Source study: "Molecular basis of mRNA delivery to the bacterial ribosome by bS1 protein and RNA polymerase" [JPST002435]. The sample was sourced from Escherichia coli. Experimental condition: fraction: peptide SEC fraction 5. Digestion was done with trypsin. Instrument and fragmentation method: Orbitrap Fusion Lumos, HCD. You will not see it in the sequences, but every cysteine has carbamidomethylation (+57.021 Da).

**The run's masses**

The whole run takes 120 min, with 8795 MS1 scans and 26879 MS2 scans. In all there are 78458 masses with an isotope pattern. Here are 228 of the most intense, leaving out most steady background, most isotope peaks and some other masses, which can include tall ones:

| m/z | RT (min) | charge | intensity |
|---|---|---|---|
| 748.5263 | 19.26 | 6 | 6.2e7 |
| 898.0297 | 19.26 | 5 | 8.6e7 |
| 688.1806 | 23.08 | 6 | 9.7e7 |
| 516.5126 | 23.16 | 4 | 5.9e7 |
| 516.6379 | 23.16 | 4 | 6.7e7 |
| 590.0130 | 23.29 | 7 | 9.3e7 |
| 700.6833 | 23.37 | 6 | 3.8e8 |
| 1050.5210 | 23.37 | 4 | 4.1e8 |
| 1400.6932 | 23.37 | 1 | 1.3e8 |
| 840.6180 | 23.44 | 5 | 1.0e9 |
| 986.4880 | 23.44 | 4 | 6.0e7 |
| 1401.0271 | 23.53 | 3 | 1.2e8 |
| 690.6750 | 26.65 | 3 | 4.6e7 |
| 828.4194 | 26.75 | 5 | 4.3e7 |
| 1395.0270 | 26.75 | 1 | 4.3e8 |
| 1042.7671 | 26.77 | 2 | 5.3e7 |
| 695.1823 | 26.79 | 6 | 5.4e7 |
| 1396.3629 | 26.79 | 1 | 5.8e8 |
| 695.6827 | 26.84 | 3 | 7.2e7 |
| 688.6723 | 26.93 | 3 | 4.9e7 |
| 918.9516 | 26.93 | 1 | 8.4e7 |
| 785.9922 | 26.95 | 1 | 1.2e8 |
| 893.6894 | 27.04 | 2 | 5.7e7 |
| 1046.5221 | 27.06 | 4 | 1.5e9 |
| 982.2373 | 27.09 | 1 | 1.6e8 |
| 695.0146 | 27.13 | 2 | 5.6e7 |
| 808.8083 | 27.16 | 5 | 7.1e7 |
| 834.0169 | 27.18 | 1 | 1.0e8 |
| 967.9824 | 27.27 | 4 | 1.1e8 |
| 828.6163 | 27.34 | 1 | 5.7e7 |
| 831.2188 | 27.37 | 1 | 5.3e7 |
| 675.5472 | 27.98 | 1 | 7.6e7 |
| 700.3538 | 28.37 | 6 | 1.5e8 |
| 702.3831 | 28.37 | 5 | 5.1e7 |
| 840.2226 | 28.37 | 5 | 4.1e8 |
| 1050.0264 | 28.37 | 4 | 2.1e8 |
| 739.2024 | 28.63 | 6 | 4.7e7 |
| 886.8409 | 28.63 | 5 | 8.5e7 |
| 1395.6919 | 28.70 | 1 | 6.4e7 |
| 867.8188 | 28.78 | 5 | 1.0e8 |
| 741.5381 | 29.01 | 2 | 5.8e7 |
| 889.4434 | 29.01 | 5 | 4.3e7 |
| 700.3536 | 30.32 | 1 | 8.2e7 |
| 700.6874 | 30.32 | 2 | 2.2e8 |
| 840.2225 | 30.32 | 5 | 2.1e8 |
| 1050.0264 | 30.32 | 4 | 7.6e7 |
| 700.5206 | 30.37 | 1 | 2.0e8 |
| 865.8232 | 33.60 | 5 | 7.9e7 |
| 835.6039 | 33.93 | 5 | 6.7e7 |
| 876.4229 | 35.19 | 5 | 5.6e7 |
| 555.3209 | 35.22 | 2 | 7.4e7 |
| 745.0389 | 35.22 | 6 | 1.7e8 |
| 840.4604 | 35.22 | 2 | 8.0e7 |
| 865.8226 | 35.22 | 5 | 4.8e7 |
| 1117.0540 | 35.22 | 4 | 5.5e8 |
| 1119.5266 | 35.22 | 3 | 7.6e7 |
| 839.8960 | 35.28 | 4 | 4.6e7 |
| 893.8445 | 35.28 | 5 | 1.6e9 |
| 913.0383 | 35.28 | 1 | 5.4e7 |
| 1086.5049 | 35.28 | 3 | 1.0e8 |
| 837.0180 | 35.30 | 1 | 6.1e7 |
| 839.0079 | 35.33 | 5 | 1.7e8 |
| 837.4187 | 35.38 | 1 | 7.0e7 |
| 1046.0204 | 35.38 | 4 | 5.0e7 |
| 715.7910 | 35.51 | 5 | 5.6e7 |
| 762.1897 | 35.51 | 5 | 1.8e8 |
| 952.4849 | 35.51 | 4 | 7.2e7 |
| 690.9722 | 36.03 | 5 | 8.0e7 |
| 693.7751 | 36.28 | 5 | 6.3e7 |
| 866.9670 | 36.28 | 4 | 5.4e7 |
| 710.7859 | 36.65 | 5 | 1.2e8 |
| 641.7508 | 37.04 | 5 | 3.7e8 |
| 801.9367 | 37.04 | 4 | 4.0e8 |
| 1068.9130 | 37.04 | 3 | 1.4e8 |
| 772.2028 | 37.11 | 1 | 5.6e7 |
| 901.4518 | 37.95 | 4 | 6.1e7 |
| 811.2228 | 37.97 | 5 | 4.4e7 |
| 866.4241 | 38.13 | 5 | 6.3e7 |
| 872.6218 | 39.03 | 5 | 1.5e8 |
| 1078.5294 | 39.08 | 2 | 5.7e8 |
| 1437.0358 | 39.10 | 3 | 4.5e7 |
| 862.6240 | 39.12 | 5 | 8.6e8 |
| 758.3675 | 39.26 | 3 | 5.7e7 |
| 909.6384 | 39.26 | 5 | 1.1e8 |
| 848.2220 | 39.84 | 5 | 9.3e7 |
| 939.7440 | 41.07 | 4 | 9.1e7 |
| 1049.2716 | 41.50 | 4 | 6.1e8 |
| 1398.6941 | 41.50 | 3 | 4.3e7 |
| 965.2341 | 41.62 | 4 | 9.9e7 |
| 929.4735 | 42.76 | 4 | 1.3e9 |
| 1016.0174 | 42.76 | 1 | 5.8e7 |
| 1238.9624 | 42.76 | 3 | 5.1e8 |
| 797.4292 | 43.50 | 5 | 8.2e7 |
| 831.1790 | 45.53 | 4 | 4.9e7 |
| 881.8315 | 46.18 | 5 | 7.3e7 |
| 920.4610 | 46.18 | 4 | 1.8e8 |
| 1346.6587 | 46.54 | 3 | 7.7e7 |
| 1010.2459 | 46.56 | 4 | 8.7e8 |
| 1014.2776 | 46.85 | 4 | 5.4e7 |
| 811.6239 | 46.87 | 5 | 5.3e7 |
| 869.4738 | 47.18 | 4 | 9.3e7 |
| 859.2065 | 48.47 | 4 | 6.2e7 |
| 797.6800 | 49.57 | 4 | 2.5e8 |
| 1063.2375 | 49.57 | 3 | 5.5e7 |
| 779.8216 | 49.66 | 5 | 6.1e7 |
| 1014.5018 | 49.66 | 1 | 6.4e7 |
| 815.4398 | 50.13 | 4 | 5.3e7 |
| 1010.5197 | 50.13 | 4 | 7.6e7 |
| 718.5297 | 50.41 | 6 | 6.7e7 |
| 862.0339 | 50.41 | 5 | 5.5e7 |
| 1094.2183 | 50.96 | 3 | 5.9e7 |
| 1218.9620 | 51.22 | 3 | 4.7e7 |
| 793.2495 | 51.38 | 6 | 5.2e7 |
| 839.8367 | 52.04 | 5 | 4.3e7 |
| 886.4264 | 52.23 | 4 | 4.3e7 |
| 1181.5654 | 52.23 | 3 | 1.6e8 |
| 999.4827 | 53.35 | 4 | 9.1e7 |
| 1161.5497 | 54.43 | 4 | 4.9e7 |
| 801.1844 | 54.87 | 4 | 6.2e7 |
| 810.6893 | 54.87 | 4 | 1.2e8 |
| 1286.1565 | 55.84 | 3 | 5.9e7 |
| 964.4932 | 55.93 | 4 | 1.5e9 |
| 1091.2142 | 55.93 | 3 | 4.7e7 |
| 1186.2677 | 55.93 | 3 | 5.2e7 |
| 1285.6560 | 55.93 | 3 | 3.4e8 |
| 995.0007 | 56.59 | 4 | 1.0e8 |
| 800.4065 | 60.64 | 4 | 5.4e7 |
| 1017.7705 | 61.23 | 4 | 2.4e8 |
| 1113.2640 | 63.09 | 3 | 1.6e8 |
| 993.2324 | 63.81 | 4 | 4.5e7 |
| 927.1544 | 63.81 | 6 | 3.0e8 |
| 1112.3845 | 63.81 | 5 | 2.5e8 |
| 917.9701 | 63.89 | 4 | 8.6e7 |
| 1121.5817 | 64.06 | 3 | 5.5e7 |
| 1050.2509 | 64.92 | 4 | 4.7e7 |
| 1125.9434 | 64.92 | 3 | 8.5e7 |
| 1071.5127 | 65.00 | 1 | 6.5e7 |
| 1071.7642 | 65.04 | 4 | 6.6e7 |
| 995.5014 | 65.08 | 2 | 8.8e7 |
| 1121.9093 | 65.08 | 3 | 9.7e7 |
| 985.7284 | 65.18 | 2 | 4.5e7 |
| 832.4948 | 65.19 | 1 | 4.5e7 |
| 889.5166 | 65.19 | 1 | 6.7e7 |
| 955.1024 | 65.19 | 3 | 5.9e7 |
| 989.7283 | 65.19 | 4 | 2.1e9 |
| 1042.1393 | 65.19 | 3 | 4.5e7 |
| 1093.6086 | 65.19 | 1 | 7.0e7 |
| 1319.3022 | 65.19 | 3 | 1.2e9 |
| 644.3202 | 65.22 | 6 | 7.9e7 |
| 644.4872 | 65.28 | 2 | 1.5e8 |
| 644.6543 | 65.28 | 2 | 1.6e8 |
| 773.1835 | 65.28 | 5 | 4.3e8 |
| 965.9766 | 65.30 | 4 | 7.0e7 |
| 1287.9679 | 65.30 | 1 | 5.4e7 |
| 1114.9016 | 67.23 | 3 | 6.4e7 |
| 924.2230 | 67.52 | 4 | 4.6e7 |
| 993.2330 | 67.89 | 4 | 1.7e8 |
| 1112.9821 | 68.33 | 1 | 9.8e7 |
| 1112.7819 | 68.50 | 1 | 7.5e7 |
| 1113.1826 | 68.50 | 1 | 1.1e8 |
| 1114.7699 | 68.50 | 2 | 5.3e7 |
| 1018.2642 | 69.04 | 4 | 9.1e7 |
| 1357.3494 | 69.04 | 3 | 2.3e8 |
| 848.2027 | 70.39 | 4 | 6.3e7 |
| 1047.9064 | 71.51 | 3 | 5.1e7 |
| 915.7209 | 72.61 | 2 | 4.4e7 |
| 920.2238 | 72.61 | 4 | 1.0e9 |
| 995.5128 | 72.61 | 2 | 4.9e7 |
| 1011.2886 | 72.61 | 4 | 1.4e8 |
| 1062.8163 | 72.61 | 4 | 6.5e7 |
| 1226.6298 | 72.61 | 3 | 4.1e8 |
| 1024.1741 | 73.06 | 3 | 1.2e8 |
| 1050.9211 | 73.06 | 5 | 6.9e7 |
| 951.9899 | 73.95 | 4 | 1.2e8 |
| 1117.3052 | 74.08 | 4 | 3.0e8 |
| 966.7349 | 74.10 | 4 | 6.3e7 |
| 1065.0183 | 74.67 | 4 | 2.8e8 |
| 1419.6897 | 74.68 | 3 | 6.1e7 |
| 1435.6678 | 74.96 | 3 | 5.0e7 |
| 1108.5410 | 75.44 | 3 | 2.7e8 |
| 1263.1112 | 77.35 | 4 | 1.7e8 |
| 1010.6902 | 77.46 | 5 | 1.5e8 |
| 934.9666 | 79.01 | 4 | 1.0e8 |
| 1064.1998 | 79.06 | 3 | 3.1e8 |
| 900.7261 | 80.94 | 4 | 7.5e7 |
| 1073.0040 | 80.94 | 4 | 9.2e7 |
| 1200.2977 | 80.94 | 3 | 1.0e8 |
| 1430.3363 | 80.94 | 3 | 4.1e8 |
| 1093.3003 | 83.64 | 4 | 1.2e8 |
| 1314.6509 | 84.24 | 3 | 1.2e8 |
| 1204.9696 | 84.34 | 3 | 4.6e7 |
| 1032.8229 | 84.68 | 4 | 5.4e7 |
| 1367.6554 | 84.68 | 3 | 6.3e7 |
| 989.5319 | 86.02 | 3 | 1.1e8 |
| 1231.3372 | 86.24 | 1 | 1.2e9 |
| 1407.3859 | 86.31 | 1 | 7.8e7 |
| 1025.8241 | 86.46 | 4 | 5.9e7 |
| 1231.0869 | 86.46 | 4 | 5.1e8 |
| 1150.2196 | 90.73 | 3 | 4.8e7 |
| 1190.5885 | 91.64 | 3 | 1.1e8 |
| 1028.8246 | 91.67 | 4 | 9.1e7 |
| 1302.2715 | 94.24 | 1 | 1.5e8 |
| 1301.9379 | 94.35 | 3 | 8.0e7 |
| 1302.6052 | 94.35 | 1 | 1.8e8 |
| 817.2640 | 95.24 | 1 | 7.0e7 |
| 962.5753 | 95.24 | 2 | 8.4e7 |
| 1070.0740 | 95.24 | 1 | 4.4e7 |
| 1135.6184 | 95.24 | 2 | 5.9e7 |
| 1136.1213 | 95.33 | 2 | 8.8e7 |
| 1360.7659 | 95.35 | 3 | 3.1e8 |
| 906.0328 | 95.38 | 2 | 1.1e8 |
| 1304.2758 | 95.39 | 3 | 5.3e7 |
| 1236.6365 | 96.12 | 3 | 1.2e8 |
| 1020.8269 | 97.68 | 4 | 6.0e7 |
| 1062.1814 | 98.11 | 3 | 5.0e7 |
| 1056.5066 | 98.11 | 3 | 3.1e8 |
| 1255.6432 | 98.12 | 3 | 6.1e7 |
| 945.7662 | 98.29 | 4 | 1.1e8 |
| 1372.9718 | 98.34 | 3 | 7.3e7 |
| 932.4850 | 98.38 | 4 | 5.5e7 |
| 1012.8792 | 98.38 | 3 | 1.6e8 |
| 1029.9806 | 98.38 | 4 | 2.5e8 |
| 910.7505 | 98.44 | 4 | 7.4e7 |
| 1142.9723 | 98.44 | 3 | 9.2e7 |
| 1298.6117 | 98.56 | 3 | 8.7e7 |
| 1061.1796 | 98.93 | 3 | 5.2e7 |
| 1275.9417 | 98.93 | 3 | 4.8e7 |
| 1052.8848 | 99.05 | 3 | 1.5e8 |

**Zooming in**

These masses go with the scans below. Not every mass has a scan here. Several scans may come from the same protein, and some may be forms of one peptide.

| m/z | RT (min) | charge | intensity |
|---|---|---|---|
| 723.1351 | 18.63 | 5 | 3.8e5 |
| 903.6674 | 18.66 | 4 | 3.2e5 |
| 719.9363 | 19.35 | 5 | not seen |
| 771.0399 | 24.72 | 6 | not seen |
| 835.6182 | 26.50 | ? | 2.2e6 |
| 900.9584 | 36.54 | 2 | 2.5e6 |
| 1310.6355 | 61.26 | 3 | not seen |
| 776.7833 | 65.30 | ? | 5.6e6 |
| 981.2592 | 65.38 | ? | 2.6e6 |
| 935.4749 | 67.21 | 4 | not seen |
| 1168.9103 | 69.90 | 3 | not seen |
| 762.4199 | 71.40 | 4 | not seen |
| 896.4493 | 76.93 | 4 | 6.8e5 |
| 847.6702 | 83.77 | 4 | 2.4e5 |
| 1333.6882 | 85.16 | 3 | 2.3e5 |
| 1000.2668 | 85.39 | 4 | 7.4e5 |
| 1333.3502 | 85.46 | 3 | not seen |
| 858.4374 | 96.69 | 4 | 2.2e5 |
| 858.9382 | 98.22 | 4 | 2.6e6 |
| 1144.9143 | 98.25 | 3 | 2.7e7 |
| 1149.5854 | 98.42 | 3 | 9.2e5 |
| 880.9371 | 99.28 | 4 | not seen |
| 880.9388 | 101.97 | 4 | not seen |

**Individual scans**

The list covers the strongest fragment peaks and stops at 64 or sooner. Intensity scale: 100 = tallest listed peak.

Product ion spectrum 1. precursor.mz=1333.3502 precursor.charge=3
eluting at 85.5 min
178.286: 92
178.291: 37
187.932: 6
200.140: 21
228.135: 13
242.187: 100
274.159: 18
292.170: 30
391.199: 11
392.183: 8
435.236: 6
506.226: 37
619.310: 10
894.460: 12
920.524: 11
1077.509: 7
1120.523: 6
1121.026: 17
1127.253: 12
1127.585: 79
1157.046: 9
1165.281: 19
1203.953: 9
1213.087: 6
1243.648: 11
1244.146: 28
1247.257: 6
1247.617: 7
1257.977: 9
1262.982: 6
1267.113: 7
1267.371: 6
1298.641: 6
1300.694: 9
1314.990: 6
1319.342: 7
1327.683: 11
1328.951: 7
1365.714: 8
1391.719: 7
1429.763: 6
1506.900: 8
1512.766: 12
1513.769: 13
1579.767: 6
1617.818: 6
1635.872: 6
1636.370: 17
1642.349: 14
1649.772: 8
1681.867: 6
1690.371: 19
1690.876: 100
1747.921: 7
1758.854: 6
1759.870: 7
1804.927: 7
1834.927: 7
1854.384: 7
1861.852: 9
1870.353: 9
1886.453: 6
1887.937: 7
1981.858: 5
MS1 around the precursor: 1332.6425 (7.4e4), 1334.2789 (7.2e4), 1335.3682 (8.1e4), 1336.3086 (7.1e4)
Peptide call: NLYDLPPEEAKEIPQVAGSLEEALNELDLDREFLK (confidence 60%)
Interpreted peaks: 200.140 [a2], 228.135 [b2], 242.187 [y2-H2O], 391.199 [b3], 506.226 [b4], 619.310 [b5], 920.524 [y7], 1243.648 [y22 2+], 1244.146 [y22 2+ iso1], 1247.617 [b23 2+], 1327.683 [prec-NH3 3+], 1391.719 [y11], 1512.766 [b13], 1513.769 [b13 iso1], 1681.867 [y30-NH3 2+], 1690.371 [y30 2+]

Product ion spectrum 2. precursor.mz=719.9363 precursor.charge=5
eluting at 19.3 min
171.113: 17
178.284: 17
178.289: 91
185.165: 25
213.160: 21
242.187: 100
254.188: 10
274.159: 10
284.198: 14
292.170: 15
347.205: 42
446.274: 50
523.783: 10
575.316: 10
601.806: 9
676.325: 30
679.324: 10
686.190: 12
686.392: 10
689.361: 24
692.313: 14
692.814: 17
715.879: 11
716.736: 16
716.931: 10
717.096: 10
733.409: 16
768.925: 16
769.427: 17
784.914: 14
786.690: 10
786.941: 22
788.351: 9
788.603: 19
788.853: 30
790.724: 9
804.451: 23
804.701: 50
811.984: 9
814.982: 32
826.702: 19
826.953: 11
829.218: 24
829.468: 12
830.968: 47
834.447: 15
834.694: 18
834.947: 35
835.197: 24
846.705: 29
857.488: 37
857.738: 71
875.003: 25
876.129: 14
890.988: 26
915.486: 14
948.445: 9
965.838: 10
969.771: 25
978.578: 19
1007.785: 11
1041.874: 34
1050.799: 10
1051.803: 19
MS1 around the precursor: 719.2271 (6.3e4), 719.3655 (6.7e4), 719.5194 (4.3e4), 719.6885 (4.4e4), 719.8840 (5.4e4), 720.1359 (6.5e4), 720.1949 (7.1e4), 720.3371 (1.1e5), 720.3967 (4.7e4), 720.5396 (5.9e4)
Peptide call: SEM[Oxidation]CLVM[Oxidation]EQMGLVVEAHHHEVATAGQNEVATR (confidence 25%); alternatively SEMCLVM[Oxidation]EQM[Oxidation]GLVVEAHHHEVATAGQNEVATR (confidence 20%); alternatively SEM[Oxidation]CLVMEQM[Oxidation]GLVVEAHHHEVATAGQNEVATR (confidence 15%)
The doubt is over which residue is modified.
Interpreted peaks (top candidate): 347.205 [y3], 446.274 [y4], 575.316 [y5], 689.361 [y6], 969.771 [b26 3+], 1007.785 [b27 3+], 1050.799 [b28 3+]

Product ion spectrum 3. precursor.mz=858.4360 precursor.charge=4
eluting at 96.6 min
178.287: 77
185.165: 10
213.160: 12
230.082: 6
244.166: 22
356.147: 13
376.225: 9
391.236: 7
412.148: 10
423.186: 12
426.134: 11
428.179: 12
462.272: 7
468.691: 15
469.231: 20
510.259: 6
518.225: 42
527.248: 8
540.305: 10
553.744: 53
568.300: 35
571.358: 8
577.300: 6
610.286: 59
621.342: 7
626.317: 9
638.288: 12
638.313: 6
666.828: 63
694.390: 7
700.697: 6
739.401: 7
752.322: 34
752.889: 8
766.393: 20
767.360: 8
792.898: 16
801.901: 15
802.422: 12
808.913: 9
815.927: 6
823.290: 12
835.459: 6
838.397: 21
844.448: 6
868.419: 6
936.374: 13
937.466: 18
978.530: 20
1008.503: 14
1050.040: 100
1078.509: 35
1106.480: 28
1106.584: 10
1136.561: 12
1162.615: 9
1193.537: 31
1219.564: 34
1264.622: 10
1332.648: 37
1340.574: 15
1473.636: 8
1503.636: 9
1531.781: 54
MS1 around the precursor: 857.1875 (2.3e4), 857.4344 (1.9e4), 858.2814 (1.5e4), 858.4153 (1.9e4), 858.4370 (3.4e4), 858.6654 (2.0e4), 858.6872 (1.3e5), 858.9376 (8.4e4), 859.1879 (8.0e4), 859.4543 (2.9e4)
Peptide call: M[Oxidation]T[Dehydrated]GGGFGGCIVALIPEELVPAVQQAVAEQYEAK (confidence 35%)
Interpreted peaks: 356.147 [int. PEE], 469.231 [y8 2+], 510.259 [y4], 568.300 [int. PEELV], 638.313 [y5], 766.393 [y14 2+], 767.360 [y6], 815.927 [y15 2+], 823.290 [b9], 838.397 [y7], 936.374 [b10], 937.466 [y8], 1008.503 [y9], 1050.040 [y19 2+], 1106.480 [b12], 1106.584 [y20 2+], 1136.561 [y10], 1219.564 [b13], 1264.622 [y11], 1332.648 [b14], 1531.781 [y14]

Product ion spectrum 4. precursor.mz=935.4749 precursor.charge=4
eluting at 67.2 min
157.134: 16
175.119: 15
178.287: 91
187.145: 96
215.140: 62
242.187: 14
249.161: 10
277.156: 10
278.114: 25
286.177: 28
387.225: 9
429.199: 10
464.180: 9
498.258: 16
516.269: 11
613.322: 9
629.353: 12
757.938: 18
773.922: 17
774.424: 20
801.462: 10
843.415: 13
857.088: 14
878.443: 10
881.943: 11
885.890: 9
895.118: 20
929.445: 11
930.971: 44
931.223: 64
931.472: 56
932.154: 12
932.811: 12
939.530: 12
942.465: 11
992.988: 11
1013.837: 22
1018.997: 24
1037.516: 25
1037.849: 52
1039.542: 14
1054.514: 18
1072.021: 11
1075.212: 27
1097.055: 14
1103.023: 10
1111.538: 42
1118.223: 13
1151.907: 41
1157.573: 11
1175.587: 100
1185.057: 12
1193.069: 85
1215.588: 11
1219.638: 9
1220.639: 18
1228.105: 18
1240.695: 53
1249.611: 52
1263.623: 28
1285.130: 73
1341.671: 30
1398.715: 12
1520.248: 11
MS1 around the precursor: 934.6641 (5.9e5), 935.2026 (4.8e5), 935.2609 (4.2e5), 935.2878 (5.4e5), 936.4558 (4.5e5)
Peptide call: TLATELADELLAIYNANYQSEYRVEHEDIAKR (confidence 90%)
Interpreted peaks: 175.119 [y1], 187.145 [a2], 215.140 [b2], 249.161 [int. IY-CO], 277.156 [int. IY], 278.114 [int. YN], 286.177 [b3], 387.225 [b4], 429.199 [int. ELAD], 498.258 [b5-H2O], 516.269 [b5], 629.353 [b6], 857.088 [y21 3+], 881.943 [y30 4+], 930.971 [prec-H2O 4+], 931.223 [prec-NH3 4+], 931.472 [prec-NH3 4+ iso1], 1013.837 [y25 3+], 1018.997 [y16 2+], 1037.516 [y26 3+], 1037.849 [y26 3+ iso1], 1039.542 [b10-H2O], 1054.514 [y17 2+], 1075.212 [y27 3+], 1103.023 [y18-NH3 2+], 1111.538 [y18 2+], 1118.223 [y28 3+], 1151.907 [y29 3+], 1175.587 [y30 3+], 1193.069 [y19 2+], 1249.611 [y20 2+], 1285.130 [y21 2+], 1341.671 [y22 2+], 1398.715 [y11-NH3], 1520.248 [y25 2+]

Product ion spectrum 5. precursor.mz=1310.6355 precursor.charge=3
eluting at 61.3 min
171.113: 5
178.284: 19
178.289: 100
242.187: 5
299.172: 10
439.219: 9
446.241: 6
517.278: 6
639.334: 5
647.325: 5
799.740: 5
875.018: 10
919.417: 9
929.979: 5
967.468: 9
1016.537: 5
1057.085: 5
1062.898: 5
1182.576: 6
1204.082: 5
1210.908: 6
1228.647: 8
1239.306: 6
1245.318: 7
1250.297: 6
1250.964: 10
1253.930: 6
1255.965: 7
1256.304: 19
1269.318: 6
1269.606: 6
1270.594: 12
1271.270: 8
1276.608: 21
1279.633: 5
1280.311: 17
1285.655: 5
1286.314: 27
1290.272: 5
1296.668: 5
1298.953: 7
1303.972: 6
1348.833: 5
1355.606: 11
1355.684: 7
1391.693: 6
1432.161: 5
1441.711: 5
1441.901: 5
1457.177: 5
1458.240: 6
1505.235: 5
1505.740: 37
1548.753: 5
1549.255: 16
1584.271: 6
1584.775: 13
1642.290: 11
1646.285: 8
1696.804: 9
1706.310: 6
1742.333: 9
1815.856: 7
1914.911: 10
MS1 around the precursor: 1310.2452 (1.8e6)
Peptide call: GLQFAEDASPMAHPIRPDMVIEMN[Deamidated]NFYTLTVYEK as its M+1 isotope (confidence 50%); alternatively GLQFAEDASPMAHPIRPDMVIEMNN[Deamidated]FYTLTVYEK as its M+1 isotope (confidence 35%)
Interpreted peaks (top candidate): 171.113 [b2], 299.172 [b3], 439.219 [y3], 446.241 [b4], 517.278 [b5], 639.334 [y5], 919.417 [b9], 967.468 [b18 2+], 1016.537 [y8], 1182.576 [y19 2+], 1210.908 [y31 3+], 1355.606 [b13], 1391.693 [y23 2+], 1457.177 [b26 2+], 1505.740 [y25 2+], 1549.255 [y26 2+], 1584.775 [y27 2+], 1642.290 [y28 2+], 1742.333 [y30 2+], 1815.856 [y31 2+]

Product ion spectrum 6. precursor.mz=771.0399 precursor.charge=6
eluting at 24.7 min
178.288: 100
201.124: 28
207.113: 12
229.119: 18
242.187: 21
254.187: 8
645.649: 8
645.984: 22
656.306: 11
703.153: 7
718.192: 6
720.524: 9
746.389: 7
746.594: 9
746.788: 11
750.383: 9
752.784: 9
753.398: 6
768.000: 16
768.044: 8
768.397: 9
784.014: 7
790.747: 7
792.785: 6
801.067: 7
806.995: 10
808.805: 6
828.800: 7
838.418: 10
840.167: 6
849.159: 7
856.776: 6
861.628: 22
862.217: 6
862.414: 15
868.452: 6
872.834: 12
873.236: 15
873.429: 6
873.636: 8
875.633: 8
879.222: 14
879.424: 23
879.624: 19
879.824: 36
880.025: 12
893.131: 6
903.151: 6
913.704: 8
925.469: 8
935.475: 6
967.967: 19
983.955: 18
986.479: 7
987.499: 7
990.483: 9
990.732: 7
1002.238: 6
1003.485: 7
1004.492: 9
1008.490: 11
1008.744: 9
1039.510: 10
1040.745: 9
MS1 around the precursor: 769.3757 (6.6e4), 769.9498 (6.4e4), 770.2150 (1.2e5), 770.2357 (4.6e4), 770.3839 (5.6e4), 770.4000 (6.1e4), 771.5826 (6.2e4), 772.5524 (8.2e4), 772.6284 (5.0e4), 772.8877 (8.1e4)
Peptide call: no reliable match

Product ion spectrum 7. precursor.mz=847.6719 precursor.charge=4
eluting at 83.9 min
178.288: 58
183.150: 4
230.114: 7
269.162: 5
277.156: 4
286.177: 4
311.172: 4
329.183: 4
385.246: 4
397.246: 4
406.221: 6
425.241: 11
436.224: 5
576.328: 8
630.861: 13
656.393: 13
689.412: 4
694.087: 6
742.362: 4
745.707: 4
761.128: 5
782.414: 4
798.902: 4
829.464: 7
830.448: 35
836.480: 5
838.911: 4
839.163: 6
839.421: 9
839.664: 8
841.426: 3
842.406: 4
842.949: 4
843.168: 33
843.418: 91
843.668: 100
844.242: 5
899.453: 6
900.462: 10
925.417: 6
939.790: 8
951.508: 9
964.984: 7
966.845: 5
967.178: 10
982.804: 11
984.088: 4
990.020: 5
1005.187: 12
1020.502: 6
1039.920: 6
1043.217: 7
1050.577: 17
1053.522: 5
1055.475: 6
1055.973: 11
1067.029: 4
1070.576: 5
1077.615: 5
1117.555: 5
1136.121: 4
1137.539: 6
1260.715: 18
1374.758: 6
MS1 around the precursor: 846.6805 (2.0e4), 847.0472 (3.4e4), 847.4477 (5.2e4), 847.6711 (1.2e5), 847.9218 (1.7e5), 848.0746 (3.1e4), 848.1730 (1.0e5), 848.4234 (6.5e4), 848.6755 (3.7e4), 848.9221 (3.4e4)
Peptide call: QTVIEGGNHAFTGFEDYFNPIVDFLGLHHL (confidence 99%)
Interpreted peaks: 230.114 [b2], 269.162 [y2], 311.172 [b3-H2O], 329.183 [b3], 406.221 [y3], 425.241 [b4-NH3], 576.328 [y5], 630.861 [y11 2+], 689.412 [y6], 836.480 [y7], 842.949 [y14 2+], 843.168 [prec-H2O 4+], 843.418 [prec-NH3 4+], 843.668 [prec-NH3 4+ iso1], 900.462 [y15 2+], 925.417 [b17-NH3 2+], 939.790 [y25 3+], 951.508 [y8], 964.984 [y16 2+], 982.804 [y26 3+], 1020.502 [y27 3+], 1050.577 [y9], 1053.522 [y28 3+], 1055.475 [b19-H2O 2+], 1055.973 [b19-NH3 2+], 1067.029 [y18 2+], 1117.555 [y19 2+], 1137.539 [b11-NH3], 1260.715 [y11], 1374.758 [y12]

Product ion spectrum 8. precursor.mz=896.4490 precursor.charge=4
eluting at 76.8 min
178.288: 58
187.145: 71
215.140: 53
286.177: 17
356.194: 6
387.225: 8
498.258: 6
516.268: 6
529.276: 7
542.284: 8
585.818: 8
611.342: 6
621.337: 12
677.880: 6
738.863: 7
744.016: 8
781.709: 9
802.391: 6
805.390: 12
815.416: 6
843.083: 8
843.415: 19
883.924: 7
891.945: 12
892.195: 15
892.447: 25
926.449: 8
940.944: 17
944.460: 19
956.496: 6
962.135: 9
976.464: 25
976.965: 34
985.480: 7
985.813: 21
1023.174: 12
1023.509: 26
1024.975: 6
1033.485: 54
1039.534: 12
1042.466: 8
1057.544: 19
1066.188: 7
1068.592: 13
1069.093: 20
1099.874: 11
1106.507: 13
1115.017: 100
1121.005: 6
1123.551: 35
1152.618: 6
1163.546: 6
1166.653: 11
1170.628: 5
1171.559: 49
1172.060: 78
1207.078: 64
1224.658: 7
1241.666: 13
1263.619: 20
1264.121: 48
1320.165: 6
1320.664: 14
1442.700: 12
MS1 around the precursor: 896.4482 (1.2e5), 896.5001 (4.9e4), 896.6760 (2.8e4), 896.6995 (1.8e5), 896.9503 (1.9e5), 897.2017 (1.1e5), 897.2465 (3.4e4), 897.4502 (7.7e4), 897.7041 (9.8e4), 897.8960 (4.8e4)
Compared with scan 4, the neutral mass is about 156.10 Da lighter. Shared peaks include scan 4's b2, b3, b4 and b5. Moved by the same mass, divided by the ion's charge: that scan's y16 2+ to 940.944 (y15 2+ here), y17 2+ to 976.464 (y16 2+ here), y18 2+ to 1033.485 (y17 2+ here), y19 2+ to 1115.017 (y18 2+ here), y20 2+ to 1171.559 (y19 2+ here).
Peptide call: TLATELADELLAIYNANYQSEYRVEHEDIAK (confidence 99%)
Interpreted peaks: 187.145 [a2], 215.140 [b2], 286.177 [b3], 387.225 [b4], 498.258 [b5-H2O], 516.268 [b5], 611.342 [b6-H2O], 802.391 [y13 2+], 815.416 [b8], 883.924 [y14 2+], 891.945 [prec-H2O 4+], 892.195 [prec-NH3 4+], 892.447 [prec-NH3 4+ iso1], 926.449 [b9-H2O], 940.944 [y15 2+], 944.460 [b9], 976.464 [y16 2+], 976.965 [y16 2+ iso1], 985.480 [y25 3+], 985.813 [y25 3+ iso1], 1023.174 [y26 3+], 1023.509 [y26 3+ iso1], 1024.975 [y17-NH3 2+], 1033.485 [y17 2+], 1039.534 [b10-H2O], 1057.544 [b10], 1066.188 [y27 3+], 1099.874 [y28 3+], 1106.507 [y18-NH3 2+], 1115.017 [y18 2+], 1123.551 [y29 3+], 1152.618 [b11-H2O], 1170.628 [b11], 1171.559 [y19 2+], 1172.060 [y19 2+ iso1], 1207.078 [y20 2+], 1241.666 [b12], 1263.619 [y21 2+], 1264.121 [y21 2+ iso1], 1320.165 [y22 2+], 1320.664 [y22 2+ iso1]

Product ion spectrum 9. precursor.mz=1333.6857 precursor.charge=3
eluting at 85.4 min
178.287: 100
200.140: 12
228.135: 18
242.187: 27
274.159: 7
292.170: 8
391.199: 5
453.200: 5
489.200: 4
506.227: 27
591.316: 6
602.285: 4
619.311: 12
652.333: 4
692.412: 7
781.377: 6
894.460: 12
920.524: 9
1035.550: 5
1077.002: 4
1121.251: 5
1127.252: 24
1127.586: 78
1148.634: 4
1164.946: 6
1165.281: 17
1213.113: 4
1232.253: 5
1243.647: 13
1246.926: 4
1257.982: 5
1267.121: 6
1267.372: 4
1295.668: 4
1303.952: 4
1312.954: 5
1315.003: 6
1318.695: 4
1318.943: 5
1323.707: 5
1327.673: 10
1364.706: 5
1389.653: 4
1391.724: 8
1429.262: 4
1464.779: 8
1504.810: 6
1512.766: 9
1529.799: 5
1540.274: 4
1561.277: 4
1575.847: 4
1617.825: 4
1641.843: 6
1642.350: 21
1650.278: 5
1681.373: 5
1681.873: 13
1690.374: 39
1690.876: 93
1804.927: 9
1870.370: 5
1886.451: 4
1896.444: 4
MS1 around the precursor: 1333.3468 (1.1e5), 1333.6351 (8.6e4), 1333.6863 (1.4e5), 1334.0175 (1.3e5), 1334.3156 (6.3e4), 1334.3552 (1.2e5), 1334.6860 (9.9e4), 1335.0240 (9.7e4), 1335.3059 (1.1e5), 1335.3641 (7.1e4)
Peptide call: NLYDLPPEEAKEIPQVAGSLEEALNELDLDREFLK as its M+1 isotope (confidence 80%); alternatively NLYDLPPEEAKEIPQ[Deamidated]VAGSLEEALNELDLDREFLK (confidence 5%)
The extra dalton could be deamidation or an isotope peak.
Interpreted peaks (top candidate): 200.140 [a2], 228.135 [b2], 242.187 [y2-H2O], 391.199 [b3], 453.200 [int. PPEE], 489.200 [b4-NH3], 506.227 [b4], 591.316 [a5], 602.285 [b5-NH3], 619.311 [b5], 652.333 [int. PPEEAK], 692.412 [y5], 920.524 [y7], 1035.550 [y8], 1148.634 [y9], 1243.647 [y22 2+], 1327.673 [prec-NH3 3+], 1364.706 [y24 2+], 1391.724 [y11], 1504.810 [y12], 1512.766 [b13], 1575.847 [y13], 1641.843 [y29 2+], 1642.350 [y29 2+ iso1], 1681.373 [y30-H2O 2+], 1681.873 [y30-NH3 2+], 1690.374 [y30 2+], 1690.876 [y30 2+ iso1]

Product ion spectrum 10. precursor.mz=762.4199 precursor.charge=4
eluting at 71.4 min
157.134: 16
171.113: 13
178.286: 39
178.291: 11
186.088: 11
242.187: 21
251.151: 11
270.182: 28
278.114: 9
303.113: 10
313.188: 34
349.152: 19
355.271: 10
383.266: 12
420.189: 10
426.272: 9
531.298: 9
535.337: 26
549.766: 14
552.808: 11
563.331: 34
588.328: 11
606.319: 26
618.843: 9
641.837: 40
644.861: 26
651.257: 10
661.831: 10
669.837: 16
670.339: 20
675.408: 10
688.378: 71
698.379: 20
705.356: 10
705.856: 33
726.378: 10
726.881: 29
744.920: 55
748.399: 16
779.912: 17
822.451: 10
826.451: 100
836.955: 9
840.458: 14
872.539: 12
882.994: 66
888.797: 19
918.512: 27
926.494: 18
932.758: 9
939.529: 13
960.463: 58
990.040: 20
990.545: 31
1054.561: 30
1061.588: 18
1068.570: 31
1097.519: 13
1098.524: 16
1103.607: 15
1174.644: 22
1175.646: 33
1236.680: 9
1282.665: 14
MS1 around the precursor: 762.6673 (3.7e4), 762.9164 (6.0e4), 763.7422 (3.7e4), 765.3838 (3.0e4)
Peptide call: VAVIGGGNTAVEE[Methyl]ALYLSNIASEVHLIHR (confidence 85%)
Interpreted peaks: 171.113 [b2], 242.187 [a3], 251.151 [int. HL], 270.182 [b3], 355.271 [a4], 383.266 [b4], 531.298 [y9 2+], 644.861 [y11 2+], 675.408 [y5], 688.378 [y12 2+], 744.920 [y13 2+], 822.451 [b10-H2O], 826.451 [y14 2+], 840.458 [b10], 882.994 [y15 2+], 888.797 [y25 3+], 918.512 [y16 2+], 926.494 [y26 3+], 939.529 [b11], 990.040 [y17 2+], 990.545 [y8], 1054.561 [y18 2+], 1061.588 [y9], 1068.570 [b12], 1282.665 [b14]

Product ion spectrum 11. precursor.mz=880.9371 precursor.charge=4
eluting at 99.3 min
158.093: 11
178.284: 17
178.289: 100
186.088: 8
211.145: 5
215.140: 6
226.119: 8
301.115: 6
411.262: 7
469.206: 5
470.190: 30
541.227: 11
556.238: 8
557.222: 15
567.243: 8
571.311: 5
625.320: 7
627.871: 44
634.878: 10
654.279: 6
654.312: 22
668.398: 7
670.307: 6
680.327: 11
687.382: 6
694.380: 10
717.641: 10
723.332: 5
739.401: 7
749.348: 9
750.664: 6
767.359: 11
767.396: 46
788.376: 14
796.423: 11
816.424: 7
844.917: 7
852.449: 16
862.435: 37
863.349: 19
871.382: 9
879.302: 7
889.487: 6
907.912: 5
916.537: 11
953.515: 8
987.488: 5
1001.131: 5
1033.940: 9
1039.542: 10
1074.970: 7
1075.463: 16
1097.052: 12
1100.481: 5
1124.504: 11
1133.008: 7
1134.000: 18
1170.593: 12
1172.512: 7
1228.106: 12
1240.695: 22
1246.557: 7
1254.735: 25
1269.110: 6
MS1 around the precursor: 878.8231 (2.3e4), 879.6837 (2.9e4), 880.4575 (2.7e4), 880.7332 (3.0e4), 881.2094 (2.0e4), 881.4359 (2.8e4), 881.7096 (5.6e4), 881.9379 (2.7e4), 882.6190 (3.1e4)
Peptide call: MGELM[Oxidation]AESHASMRDDFEITVPQIDTLVEIVK (confidence 25%); alternatively MGELMAESHASM[Oxidation]RDDFEITVPQIDTLVEIVK (confidence 25%); alternatively M[Oxidation]GELMAESHASMRDDFEITVPQIDTLVEIVK (confidence 10%)
The doubt is over which residue is modified.
Interpreted peaks (top candidate): 627.871 [y11 2+], 668.398 [y12-H2O 2+], 916.537 [y8], 1033.940 [b18 2+], 1075.463 [b19-H2O 2+], 1134.000 [b20 2+], 1246.557 [b22 2+], 1254.735 [y11]

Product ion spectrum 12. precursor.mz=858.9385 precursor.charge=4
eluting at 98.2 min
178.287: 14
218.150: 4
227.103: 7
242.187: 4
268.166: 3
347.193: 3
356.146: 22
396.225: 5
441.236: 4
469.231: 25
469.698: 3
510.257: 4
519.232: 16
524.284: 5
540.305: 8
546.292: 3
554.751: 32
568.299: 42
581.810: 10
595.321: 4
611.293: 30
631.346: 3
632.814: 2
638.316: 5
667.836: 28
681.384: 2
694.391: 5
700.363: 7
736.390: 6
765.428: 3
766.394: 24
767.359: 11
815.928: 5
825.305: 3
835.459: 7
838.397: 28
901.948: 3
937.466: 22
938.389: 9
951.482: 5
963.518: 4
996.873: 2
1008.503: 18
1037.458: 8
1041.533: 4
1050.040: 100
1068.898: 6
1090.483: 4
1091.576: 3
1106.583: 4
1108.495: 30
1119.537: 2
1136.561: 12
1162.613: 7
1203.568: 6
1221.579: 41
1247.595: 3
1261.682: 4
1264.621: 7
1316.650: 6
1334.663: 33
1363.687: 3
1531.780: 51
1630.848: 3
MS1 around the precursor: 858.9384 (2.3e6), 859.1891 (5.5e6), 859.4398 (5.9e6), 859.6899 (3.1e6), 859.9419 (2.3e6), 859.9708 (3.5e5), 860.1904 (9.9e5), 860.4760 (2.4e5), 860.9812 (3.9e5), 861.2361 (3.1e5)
Peptide call: MTGGGFGGCIVALIPEELVPAVQQAVAEQYEAK (confidence 99%)
Interpreted peaks: 218.150 [y2], 227.103 [int. PE], 268.166 [int. VPA], 347.193 [y3], 356.146 [int. PEE], 396.225 [int. PAVQ], 469.231 [y8 2+], 510.257 [y4], 524.284 [int. PAVQQ], 568.299 [int. PEELV], 595.321 [int. PAVQQA], 632.814 [y11 2+], 638.316 [y5], 766.394 [y14 2+], 767.359 [y6], 815.928 [y15 2+], 825.305 [b9], 838.397 [y7], 937.466 [y8], 938.389 [b10], 1008.503 [y9], 1037.458 [b11], 1041.533 [y19-NH3 2+], 1050.040 [y19 2+], 1090.483 [b12-H2O], 1106.583 [y20 2+], 1108.495 [b12], 1119.537 [y10-NH3], 1136.561 [y10], 1203.568 [b13-H2O], 1221.579 [b13], 1247.595 [y11-NH3], 1264.621 [y11], 1316.650 [b14-H2O], 1334.663 [b14], 1363.687 [y12], 1531.780 [y14], 1630.848 [y15]

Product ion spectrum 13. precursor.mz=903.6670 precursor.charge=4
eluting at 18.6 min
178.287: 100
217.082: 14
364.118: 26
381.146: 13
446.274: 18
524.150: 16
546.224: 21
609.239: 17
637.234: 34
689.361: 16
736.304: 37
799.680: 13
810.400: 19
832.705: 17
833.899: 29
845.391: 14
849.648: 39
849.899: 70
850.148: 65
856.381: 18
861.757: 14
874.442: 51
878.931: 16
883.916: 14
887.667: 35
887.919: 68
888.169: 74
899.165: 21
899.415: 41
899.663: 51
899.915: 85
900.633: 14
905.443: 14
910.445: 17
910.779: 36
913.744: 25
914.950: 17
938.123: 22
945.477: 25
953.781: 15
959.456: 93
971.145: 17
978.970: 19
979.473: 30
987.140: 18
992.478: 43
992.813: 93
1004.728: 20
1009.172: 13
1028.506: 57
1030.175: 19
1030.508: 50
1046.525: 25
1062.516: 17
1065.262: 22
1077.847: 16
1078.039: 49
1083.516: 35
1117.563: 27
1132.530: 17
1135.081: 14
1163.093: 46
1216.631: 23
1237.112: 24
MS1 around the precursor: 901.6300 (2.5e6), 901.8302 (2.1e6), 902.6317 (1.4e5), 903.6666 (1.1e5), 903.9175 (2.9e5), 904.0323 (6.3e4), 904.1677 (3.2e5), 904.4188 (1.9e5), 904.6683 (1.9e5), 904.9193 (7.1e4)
Peptide call: SEM[Oxidation]CLVMEQM[Dioxidation]GLVVEAHHHEVATAGQNEVATR (confidence 65%); alternatively SEM[Oxidation]CLVM[Dioxidation]EQMGLVVEAHHHEVATAGQNEVATR (confidence 25%)
The doubt is over which residue is modified.
Interpreted peaks (top candidate): 217.082 [b2], 364.118 [b3], 446.274 [y4], 524.150 [b4], 609.239 [a5], 637.234 [b5], 689.361 [y6], 736.304 [b6], 810.400 [y15 2+], 849.648 [y30 4+], 849.899 [y30 4+ iso1], 850.148 [y30 4+ iso2], 874.442 [y8], 878.931 [y16 2+], 887.667 [prec-CH4SO 4+], 887.919 [prec-CH4SO 4+ iso1], 888.169 [prec-CH4SO 4+ iso2], 899.165 [prec-H2O 4+], 899.415 [prec-NH3 4+], 899.663 [prec-NH3 4+ iso1], 899.915 [prec-NH3 4+ iso2], 905.443 [y17-H2O 2+], 945.477 [y9], 959.456 [y26 3+], 978.970 [y18 2+], 979.473 [y18 2+ iso1], 992.478 [y27 3+], 992.813 [y27 3+ iso1], 1028.506 [y19 2+], 1030.175 [y28 3+], 1030.508 [y28 3+ iso1], 1046.525 [y10], 1078.039 [y20 2+], 1083.516 [y29 3+], 1117.563 [y11], 1132.530 [y30 3+], 1163.093 [y22 2+], 1216.631 [y12]

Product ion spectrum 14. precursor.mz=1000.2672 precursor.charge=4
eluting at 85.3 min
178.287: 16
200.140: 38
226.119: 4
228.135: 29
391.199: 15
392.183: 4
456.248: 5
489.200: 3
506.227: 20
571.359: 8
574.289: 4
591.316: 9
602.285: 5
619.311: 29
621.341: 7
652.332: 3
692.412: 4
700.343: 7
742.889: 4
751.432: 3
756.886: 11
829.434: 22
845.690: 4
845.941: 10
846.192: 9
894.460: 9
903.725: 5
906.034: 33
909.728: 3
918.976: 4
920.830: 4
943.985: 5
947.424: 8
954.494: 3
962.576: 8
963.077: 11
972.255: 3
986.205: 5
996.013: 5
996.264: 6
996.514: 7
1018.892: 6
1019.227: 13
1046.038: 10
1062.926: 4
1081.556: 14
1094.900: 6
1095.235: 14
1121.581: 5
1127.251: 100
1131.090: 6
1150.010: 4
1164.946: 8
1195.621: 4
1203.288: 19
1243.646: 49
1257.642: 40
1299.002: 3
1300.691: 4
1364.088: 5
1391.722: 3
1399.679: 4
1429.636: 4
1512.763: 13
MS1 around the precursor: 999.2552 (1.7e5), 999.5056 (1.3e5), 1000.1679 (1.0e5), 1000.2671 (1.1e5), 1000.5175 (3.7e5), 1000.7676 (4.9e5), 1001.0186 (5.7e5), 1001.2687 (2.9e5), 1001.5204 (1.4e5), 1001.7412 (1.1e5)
Peptide call: NLYDLPPEEAKEIPQVAGSLEEALNELDLDREFLK (confidence 90%)
Interpreted peaks: 200.140 [a2], 226.119 [int. PQ], 228.135 [b2], 391.199 [b3], 392.183 [int. LYD], 489.200 [b4-NH3], 506.227 [b4], 591.316 [a5], 602.285 [b5-NH3], 619.311 [b5], 652.332 [int. PPEEAK], 692.412 [y5], 700.343 [b12 2+], 756.886 [b13 2+], 829.434 [y22 3+], 918.976 [b16 2+], 954.494 [b17 2+], 996.013 [prec-NH3 4+], 996.264 [prec-NH3 4+ iso1], 996.514 [prec-NH3 4+ iso2], 1046.038 [y18 2+], 1081.556 [y19 2+], 1094.900 [y29 3+], 1095.235 [y29 3+ iso1], 1127.251 [y30 3+], 1131.090 [y20 2+], 1164.946 [y31 3+], 1203.288 [y32 3+], 1243.646 [y22 2+], 1257.642 [y33 3+], 1391.722 [y11], 1399.679 [b12], 1512.763 [b13]

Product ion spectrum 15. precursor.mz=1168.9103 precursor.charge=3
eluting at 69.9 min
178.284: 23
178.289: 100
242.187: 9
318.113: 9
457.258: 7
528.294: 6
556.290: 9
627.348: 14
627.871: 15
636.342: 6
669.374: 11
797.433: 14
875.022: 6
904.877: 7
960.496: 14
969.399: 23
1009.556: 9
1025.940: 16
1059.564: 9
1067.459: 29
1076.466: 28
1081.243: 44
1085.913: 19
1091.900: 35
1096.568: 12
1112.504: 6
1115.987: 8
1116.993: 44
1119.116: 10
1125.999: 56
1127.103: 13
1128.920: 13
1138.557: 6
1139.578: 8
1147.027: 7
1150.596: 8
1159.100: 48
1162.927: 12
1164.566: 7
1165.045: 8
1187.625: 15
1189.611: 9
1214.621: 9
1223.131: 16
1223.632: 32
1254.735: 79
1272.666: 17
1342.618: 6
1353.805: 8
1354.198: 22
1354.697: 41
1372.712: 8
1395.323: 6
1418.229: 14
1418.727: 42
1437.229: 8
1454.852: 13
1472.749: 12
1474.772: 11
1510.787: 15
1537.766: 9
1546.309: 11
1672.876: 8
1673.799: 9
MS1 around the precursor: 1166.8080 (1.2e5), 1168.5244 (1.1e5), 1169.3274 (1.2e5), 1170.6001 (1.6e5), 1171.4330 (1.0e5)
Peptide call: MGELMAESHASMRDDFEITVPQIDTLVEIVK (confidence 60%)
Interpreted peaks: 318.113 [b3], 627.871 [y11 2+], 904.877 [b16 2+], 969.399 [b17 2+], 1025.940 [b18 2+], 1067.459 [b19-H2O 2+], 1076.466 [b19 2+], 1116.993 [b20-H2O 2+], 1125.999 [b20 2+], 1254.735 [y11], 1353.805 [y12], 1454.852 [y13], 1537.766 [y27 2+]
Likely interfering peptide: AVGWAALQYVQPGTIVGVGTGSTAAHFIDALGTM[Oxidation]K [z=3] - 556.290 [b6], 636.342 [y6], 669.374 [b7], 797.433 [b8], 960.496 [b9], 1059.564 [b10], 1187.625 [b11]

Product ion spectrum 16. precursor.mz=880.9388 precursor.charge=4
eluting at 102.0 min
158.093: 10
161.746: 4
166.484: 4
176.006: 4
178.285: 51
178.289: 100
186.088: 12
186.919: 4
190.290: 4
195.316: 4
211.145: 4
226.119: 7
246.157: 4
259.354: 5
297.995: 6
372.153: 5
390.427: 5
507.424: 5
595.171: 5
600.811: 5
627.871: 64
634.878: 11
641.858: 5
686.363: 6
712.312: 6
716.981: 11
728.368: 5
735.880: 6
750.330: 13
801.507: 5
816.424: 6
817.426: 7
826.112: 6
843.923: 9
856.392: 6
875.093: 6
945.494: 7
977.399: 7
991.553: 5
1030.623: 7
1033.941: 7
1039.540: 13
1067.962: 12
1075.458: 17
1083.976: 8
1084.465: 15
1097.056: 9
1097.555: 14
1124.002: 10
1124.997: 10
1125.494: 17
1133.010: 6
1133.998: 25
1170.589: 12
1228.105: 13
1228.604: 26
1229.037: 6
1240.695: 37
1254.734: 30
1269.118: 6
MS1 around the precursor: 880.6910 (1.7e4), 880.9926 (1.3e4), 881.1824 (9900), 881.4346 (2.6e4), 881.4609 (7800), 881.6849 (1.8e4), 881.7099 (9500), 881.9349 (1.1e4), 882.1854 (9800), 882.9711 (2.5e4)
Peptide call: MGELM[Oxidation]AESHASMRDDFEITVPQIDTLVEIVK (confidence 25%); alternatively MGELMAESHASM[Oxidation]RDDFEITVPQIDTLVEIVK (confidence 25%); alternatively M[Oxidation]GELMAESHASMRDDFEITVPQIDTLVEIVK (confidence 10%)
The doubt is over which residue is modified.
Interpreted peaks (top candidate): 627.871 [y11 2+], 801.507 [y7], 977.399 [b17 2+], 1033.941 [b18 2+], 1075.458 [b19-H2O 2+], 1084.465 [b19 2+], 1124.997 [b20-H2O 2+], 1125.494 [b20-NH3 2+], 1133.998 [b20 2+], 1254.734 [y11]

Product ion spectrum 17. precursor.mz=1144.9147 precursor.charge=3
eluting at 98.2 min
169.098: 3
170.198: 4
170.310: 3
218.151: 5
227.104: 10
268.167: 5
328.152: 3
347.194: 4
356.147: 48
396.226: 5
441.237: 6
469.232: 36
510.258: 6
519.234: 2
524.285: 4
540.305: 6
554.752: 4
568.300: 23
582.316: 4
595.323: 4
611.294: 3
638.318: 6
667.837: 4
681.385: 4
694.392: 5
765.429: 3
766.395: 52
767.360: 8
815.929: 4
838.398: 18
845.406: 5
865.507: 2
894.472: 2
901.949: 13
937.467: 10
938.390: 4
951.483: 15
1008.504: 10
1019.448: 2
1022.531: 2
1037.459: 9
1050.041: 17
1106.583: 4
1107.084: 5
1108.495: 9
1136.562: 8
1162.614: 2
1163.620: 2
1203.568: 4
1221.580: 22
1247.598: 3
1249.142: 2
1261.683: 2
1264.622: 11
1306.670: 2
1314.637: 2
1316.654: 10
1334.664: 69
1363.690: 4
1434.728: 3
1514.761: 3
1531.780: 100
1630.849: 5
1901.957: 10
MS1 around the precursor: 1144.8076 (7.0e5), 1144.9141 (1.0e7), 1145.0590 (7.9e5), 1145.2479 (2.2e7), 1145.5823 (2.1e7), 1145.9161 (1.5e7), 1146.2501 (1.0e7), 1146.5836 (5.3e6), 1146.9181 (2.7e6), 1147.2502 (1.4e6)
Same neutral mass as scan 12, at another charge and at about the same time. Recurring here: scan 12's y11, y12, y14, y14 2+, y15, y15 2+, y19 2+ and y20 2+.
Peptide call: MTGGGFGGCIVALIPEELVPAVQQAVAEQYEAK (confidence 99%)
Interpreted peaks: 169.098 [int. PA], 218.151 [y2], 227.104 [int. PE], 268.167 [int. VPA], 347.194 [y3], 356.147 [int. PEE], 396.226 [int. PAVQ], 469.232 [y8 2+], 510.258 [y4], 524.285 [int. PAVQQ], 568.300 [int. PEELV], 595.323 [int. PAVQQA], 638.318 [y5], 766.395 [y14 2+], 767.360 [y6], 815.929 [y15 2+], 838.398 [y7], 937.467 [y8], 938.390 [b10], 1008.504 [y9], 1019.448 [b11-H2O], 1037.459 [b11], 1050.041 [y19 2+], 1106.583 [y20 2+], 1107.084 [y20 2+ iso1], 1108.495 [b12], 1136.562 [y10], 1203.568 [b13-H2O], 1221.580 [b13], 1247.598 [y11-NH3], 1264.622 [y11], 1306.670 [a14], 1316.654 [b14-H2O], 1334.664 [b14], 1363.690 [y12], 1434.728 [y13], 1514.761 [y14-NH3], 1531.780 [y14], 1630.849 [y15], 1901.957 [b19]

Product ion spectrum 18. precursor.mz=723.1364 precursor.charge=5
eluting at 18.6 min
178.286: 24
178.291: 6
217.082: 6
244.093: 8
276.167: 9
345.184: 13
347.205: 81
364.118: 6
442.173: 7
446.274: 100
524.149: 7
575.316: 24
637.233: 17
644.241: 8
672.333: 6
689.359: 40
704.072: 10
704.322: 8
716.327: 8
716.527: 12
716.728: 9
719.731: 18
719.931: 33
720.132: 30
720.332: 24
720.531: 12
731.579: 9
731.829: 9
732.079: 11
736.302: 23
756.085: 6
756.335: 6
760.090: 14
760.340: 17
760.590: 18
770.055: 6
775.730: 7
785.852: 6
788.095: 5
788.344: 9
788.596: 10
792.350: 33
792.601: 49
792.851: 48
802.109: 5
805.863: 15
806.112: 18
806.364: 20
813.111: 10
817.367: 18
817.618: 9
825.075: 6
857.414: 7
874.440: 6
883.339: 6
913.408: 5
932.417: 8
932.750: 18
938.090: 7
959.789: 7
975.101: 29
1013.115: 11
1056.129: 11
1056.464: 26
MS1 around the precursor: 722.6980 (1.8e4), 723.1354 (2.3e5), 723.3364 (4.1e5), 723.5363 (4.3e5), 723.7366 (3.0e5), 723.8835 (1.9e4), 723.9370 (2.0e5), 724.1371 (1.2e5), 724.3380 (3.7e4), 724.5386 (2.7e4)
Peptide call: SEMCLVM[Dioxidation]EQM[Oxidation]GLVVEAHHHEVATAGQNEVATR (confidence 25%); alternatively SEM[Dioxidation]CLVMEQM[Oxidation]GLVVEAHHHEVATAGQNEVATR (confidence 10%)
The doubt is over which residue is modified.
Interpreted peaks (top candidate): 217.082 [b2], 276.167 [y2], 345.184 [y6 2+], 347.205 [y3], 446.274 [y4], 575.316 [y5], 672.333 [y6-NH3], 689.359 [y6], 719.731 [prec-NH3 5+], 719.931 [prec-NH3 5+ iso1], 720.132 [prec-NH3 5+ iso2], 720.332 [prec-NH3 5+ iso3], 756.335 [b19 3+], 775.730 [y22 3+], 857.414 [y8-NH3], 874.440 [y8], 883.339 [b7], 913.408 [b24 3+], 932.417 [b25 3+], 932.750 [b25 3+ iso1], 975.101 [b26 3+], 1013.115 [b27 3+], 1056.129 [b28 3+], 1056.464 [b18-H2O 2+]

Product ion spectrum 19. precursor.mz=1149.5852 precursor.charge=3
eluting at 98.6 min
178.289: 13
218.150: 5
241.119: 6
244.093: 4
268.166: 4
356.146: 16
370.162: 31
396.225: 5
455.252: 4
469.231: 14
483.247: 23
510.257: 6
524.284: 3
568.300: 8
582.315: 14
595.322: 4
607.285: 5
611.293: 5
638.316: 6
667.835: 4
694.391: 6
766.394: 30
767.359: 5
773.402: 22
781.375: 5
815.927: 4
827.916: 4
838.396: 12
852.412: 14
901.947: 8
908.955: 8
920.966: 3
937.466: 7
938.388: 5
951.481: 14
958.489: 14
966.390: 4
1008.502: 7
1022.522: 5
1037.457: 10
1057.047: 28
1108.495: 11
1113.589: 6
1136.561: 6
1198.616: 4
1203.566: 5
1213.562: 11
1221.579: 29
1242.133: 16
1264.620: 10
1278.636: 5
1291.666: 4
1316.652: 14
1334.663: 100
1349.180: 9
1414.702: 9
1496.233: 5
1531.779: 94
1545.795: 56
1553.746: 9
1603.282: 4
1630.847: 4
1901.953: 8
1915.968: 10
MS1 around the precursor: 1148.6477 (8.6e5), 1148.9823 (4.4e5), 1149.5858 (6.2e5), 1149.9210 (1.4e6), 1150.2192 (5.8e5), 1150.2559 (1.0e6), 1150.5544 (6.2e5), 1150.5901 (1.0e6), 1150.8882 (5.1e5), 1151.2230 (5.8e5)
Peptide call: MTGGGFGGCIVALIPE[Methyl]ELVPAVQQAVAEQYEAK (confidence 45%); alternatively MTGGGFGGCIVALIPEE[Methyl]LVPAVQQAVAEQYEAK (confidence 45%)
The doubt is over which residue is modified.
Interpreted peaks (top candidate): 218.150 [y2], 241.119 [int. PE[Methyl]], 268.166 [int. VPA], 370.162 [int. PE[Methyl]E], 396.225 [int. PAVQ], 469.231 [y8 2+], 483.247 [int. IPE[Methyl]E], 510.257 [y4], 524.284 [int. PAVQQ], 582.315 [int. PE[Methyl]ELV], 595.322 [int. PAVQQA], 638.316 [y5], 766.394 [y14 2+], 767.359 [y6], 815.927 [y15 2+], 838.396 [y7], 937.466 [y8], 938.388 [b10], 1008.502 [y9], 1037.457 [b11], 1057.047 [y19 2+], 1108.495 [b12], 1113.589 [y20 2+], 1136.561 [y10], 1203.566 [b13-H2O], 1221.579 [b13], 1264.620 [y11], 1316.652 [b14-H2O], 1334.663 [b14], 1531.779 [y14], 1630.847 [y15], 1915.968 [b19]

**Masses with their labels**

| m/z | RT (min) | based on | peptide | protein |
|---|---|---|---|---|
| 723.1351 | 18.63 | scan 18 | SEMCLVM[Dioxidation]EQM[Oxidation]GLVVEAHHHEVATAGQNEVATR (only a guess) | glnA, if the peptide is right |
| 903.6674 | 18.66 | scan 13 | SEM[Oxidation]CLVMEQM[Dioxidation]GLVVEAHHHEVATAGQNEVATR (site uncertain) | glnA |
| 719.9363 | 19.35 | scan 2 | SEM[Oxidation]CLVM[Oxidation]EQMGLVVEAHHHEVATAGQNEVATR (only a guess) | glnA, if the peptide is right |
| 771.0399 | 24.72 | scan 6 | unassigned | - |
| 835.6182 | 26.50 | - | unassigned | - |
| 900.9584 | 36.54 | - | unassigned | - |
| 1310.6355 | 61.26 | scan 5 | GLQFAEDASPMAHPIRPDMVIEMN[Deamidated]NFYTLTVYEK as its M+1 isotope (uncertain) | pepN |
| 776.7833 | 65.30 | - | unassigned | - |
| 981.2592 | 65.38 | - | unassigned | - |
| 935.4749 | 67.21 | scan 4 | TLATELADELLAIYNANYQSEYRVEHEDIAKR | pepN |
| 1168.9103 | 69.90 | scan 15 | MGELMAESHASMRDDFEITVPQIDTLVEIVK (uncertain) | galK, if the peptide is right |
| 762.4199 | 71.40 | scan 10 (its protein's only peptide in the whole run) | VAVIGGGNTAVEE[Methyl]ALYLSNIASEVHLIHR | trxB (rests on one peptide) |
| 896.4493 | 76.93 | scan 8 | TLATELADELLAIYNANYQSEYRVEHEDIAK | pepN |
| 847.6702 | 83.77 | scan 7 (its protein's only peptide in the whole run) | QTVIEGGNHAFTGFEDYFNPIVDFLGLHHL | yqiA (rests on one peptide) |
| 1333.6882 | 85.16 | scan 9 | NLYDLPPEEAKEIPQVAGSLEEALNELDLDREFLK as its M+1 isotope (uncertain) | glnA |
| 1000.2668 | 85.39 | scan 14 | NLYDLPPEEAKEIPQVAGSLEEALNELDLDREFLK | glnA |
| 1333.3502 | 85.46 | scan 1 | NLYDLPPEEAKEIPQVAGSLEEALNELDLDREFLK (uncertain) | glnA, if the peptide is right |
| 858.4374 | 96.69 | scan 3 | M[Oxidation]T[Dehydrated]GGGFGGCIVALIPEELVPAVQQAVAEQYEAK (only a guess) | galK, if the peptide is right |
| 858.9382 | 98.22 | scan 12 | MTGGGFGGCIVALIPEELVPAVQQAVAEQYEAK | galK |
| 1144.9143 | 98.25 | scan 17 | MTGGGFGGCIVALIPEELVPAVQQAVAEQYEAK | galK |
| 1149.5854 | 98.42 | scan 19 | MTGGGFGGCIVALIPE[Methyl]ELVPAVQQAVAEQYEAK (site uncertain) | galK |
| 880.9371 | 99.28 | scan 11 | MGELM[Oxidation]AESHASMRDDFEITVPQIDTLVEIVK (only a guess) | galK, if the peptide is right |
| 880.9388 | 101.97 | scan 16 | MGELM[Oxidation]AESHASMRDDFEITVPQIDTLVEIVK (only a guess) | galK, if the peptide is right |

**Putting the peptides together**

- Scans 4, 5 and 8: 3 peptides of Aminopeptidase N (pepN, P04825). These scans cover residues 350-383 and 647-678 of its 870 residues.
- Scans 9, 13 and 14: 2 peptides of Glutamine synthetase (glnA, P0A9C7). These scans cover residues 194-225 and 396-430 of its 469 residues. Scans 1, 2 and 18 may belong here too.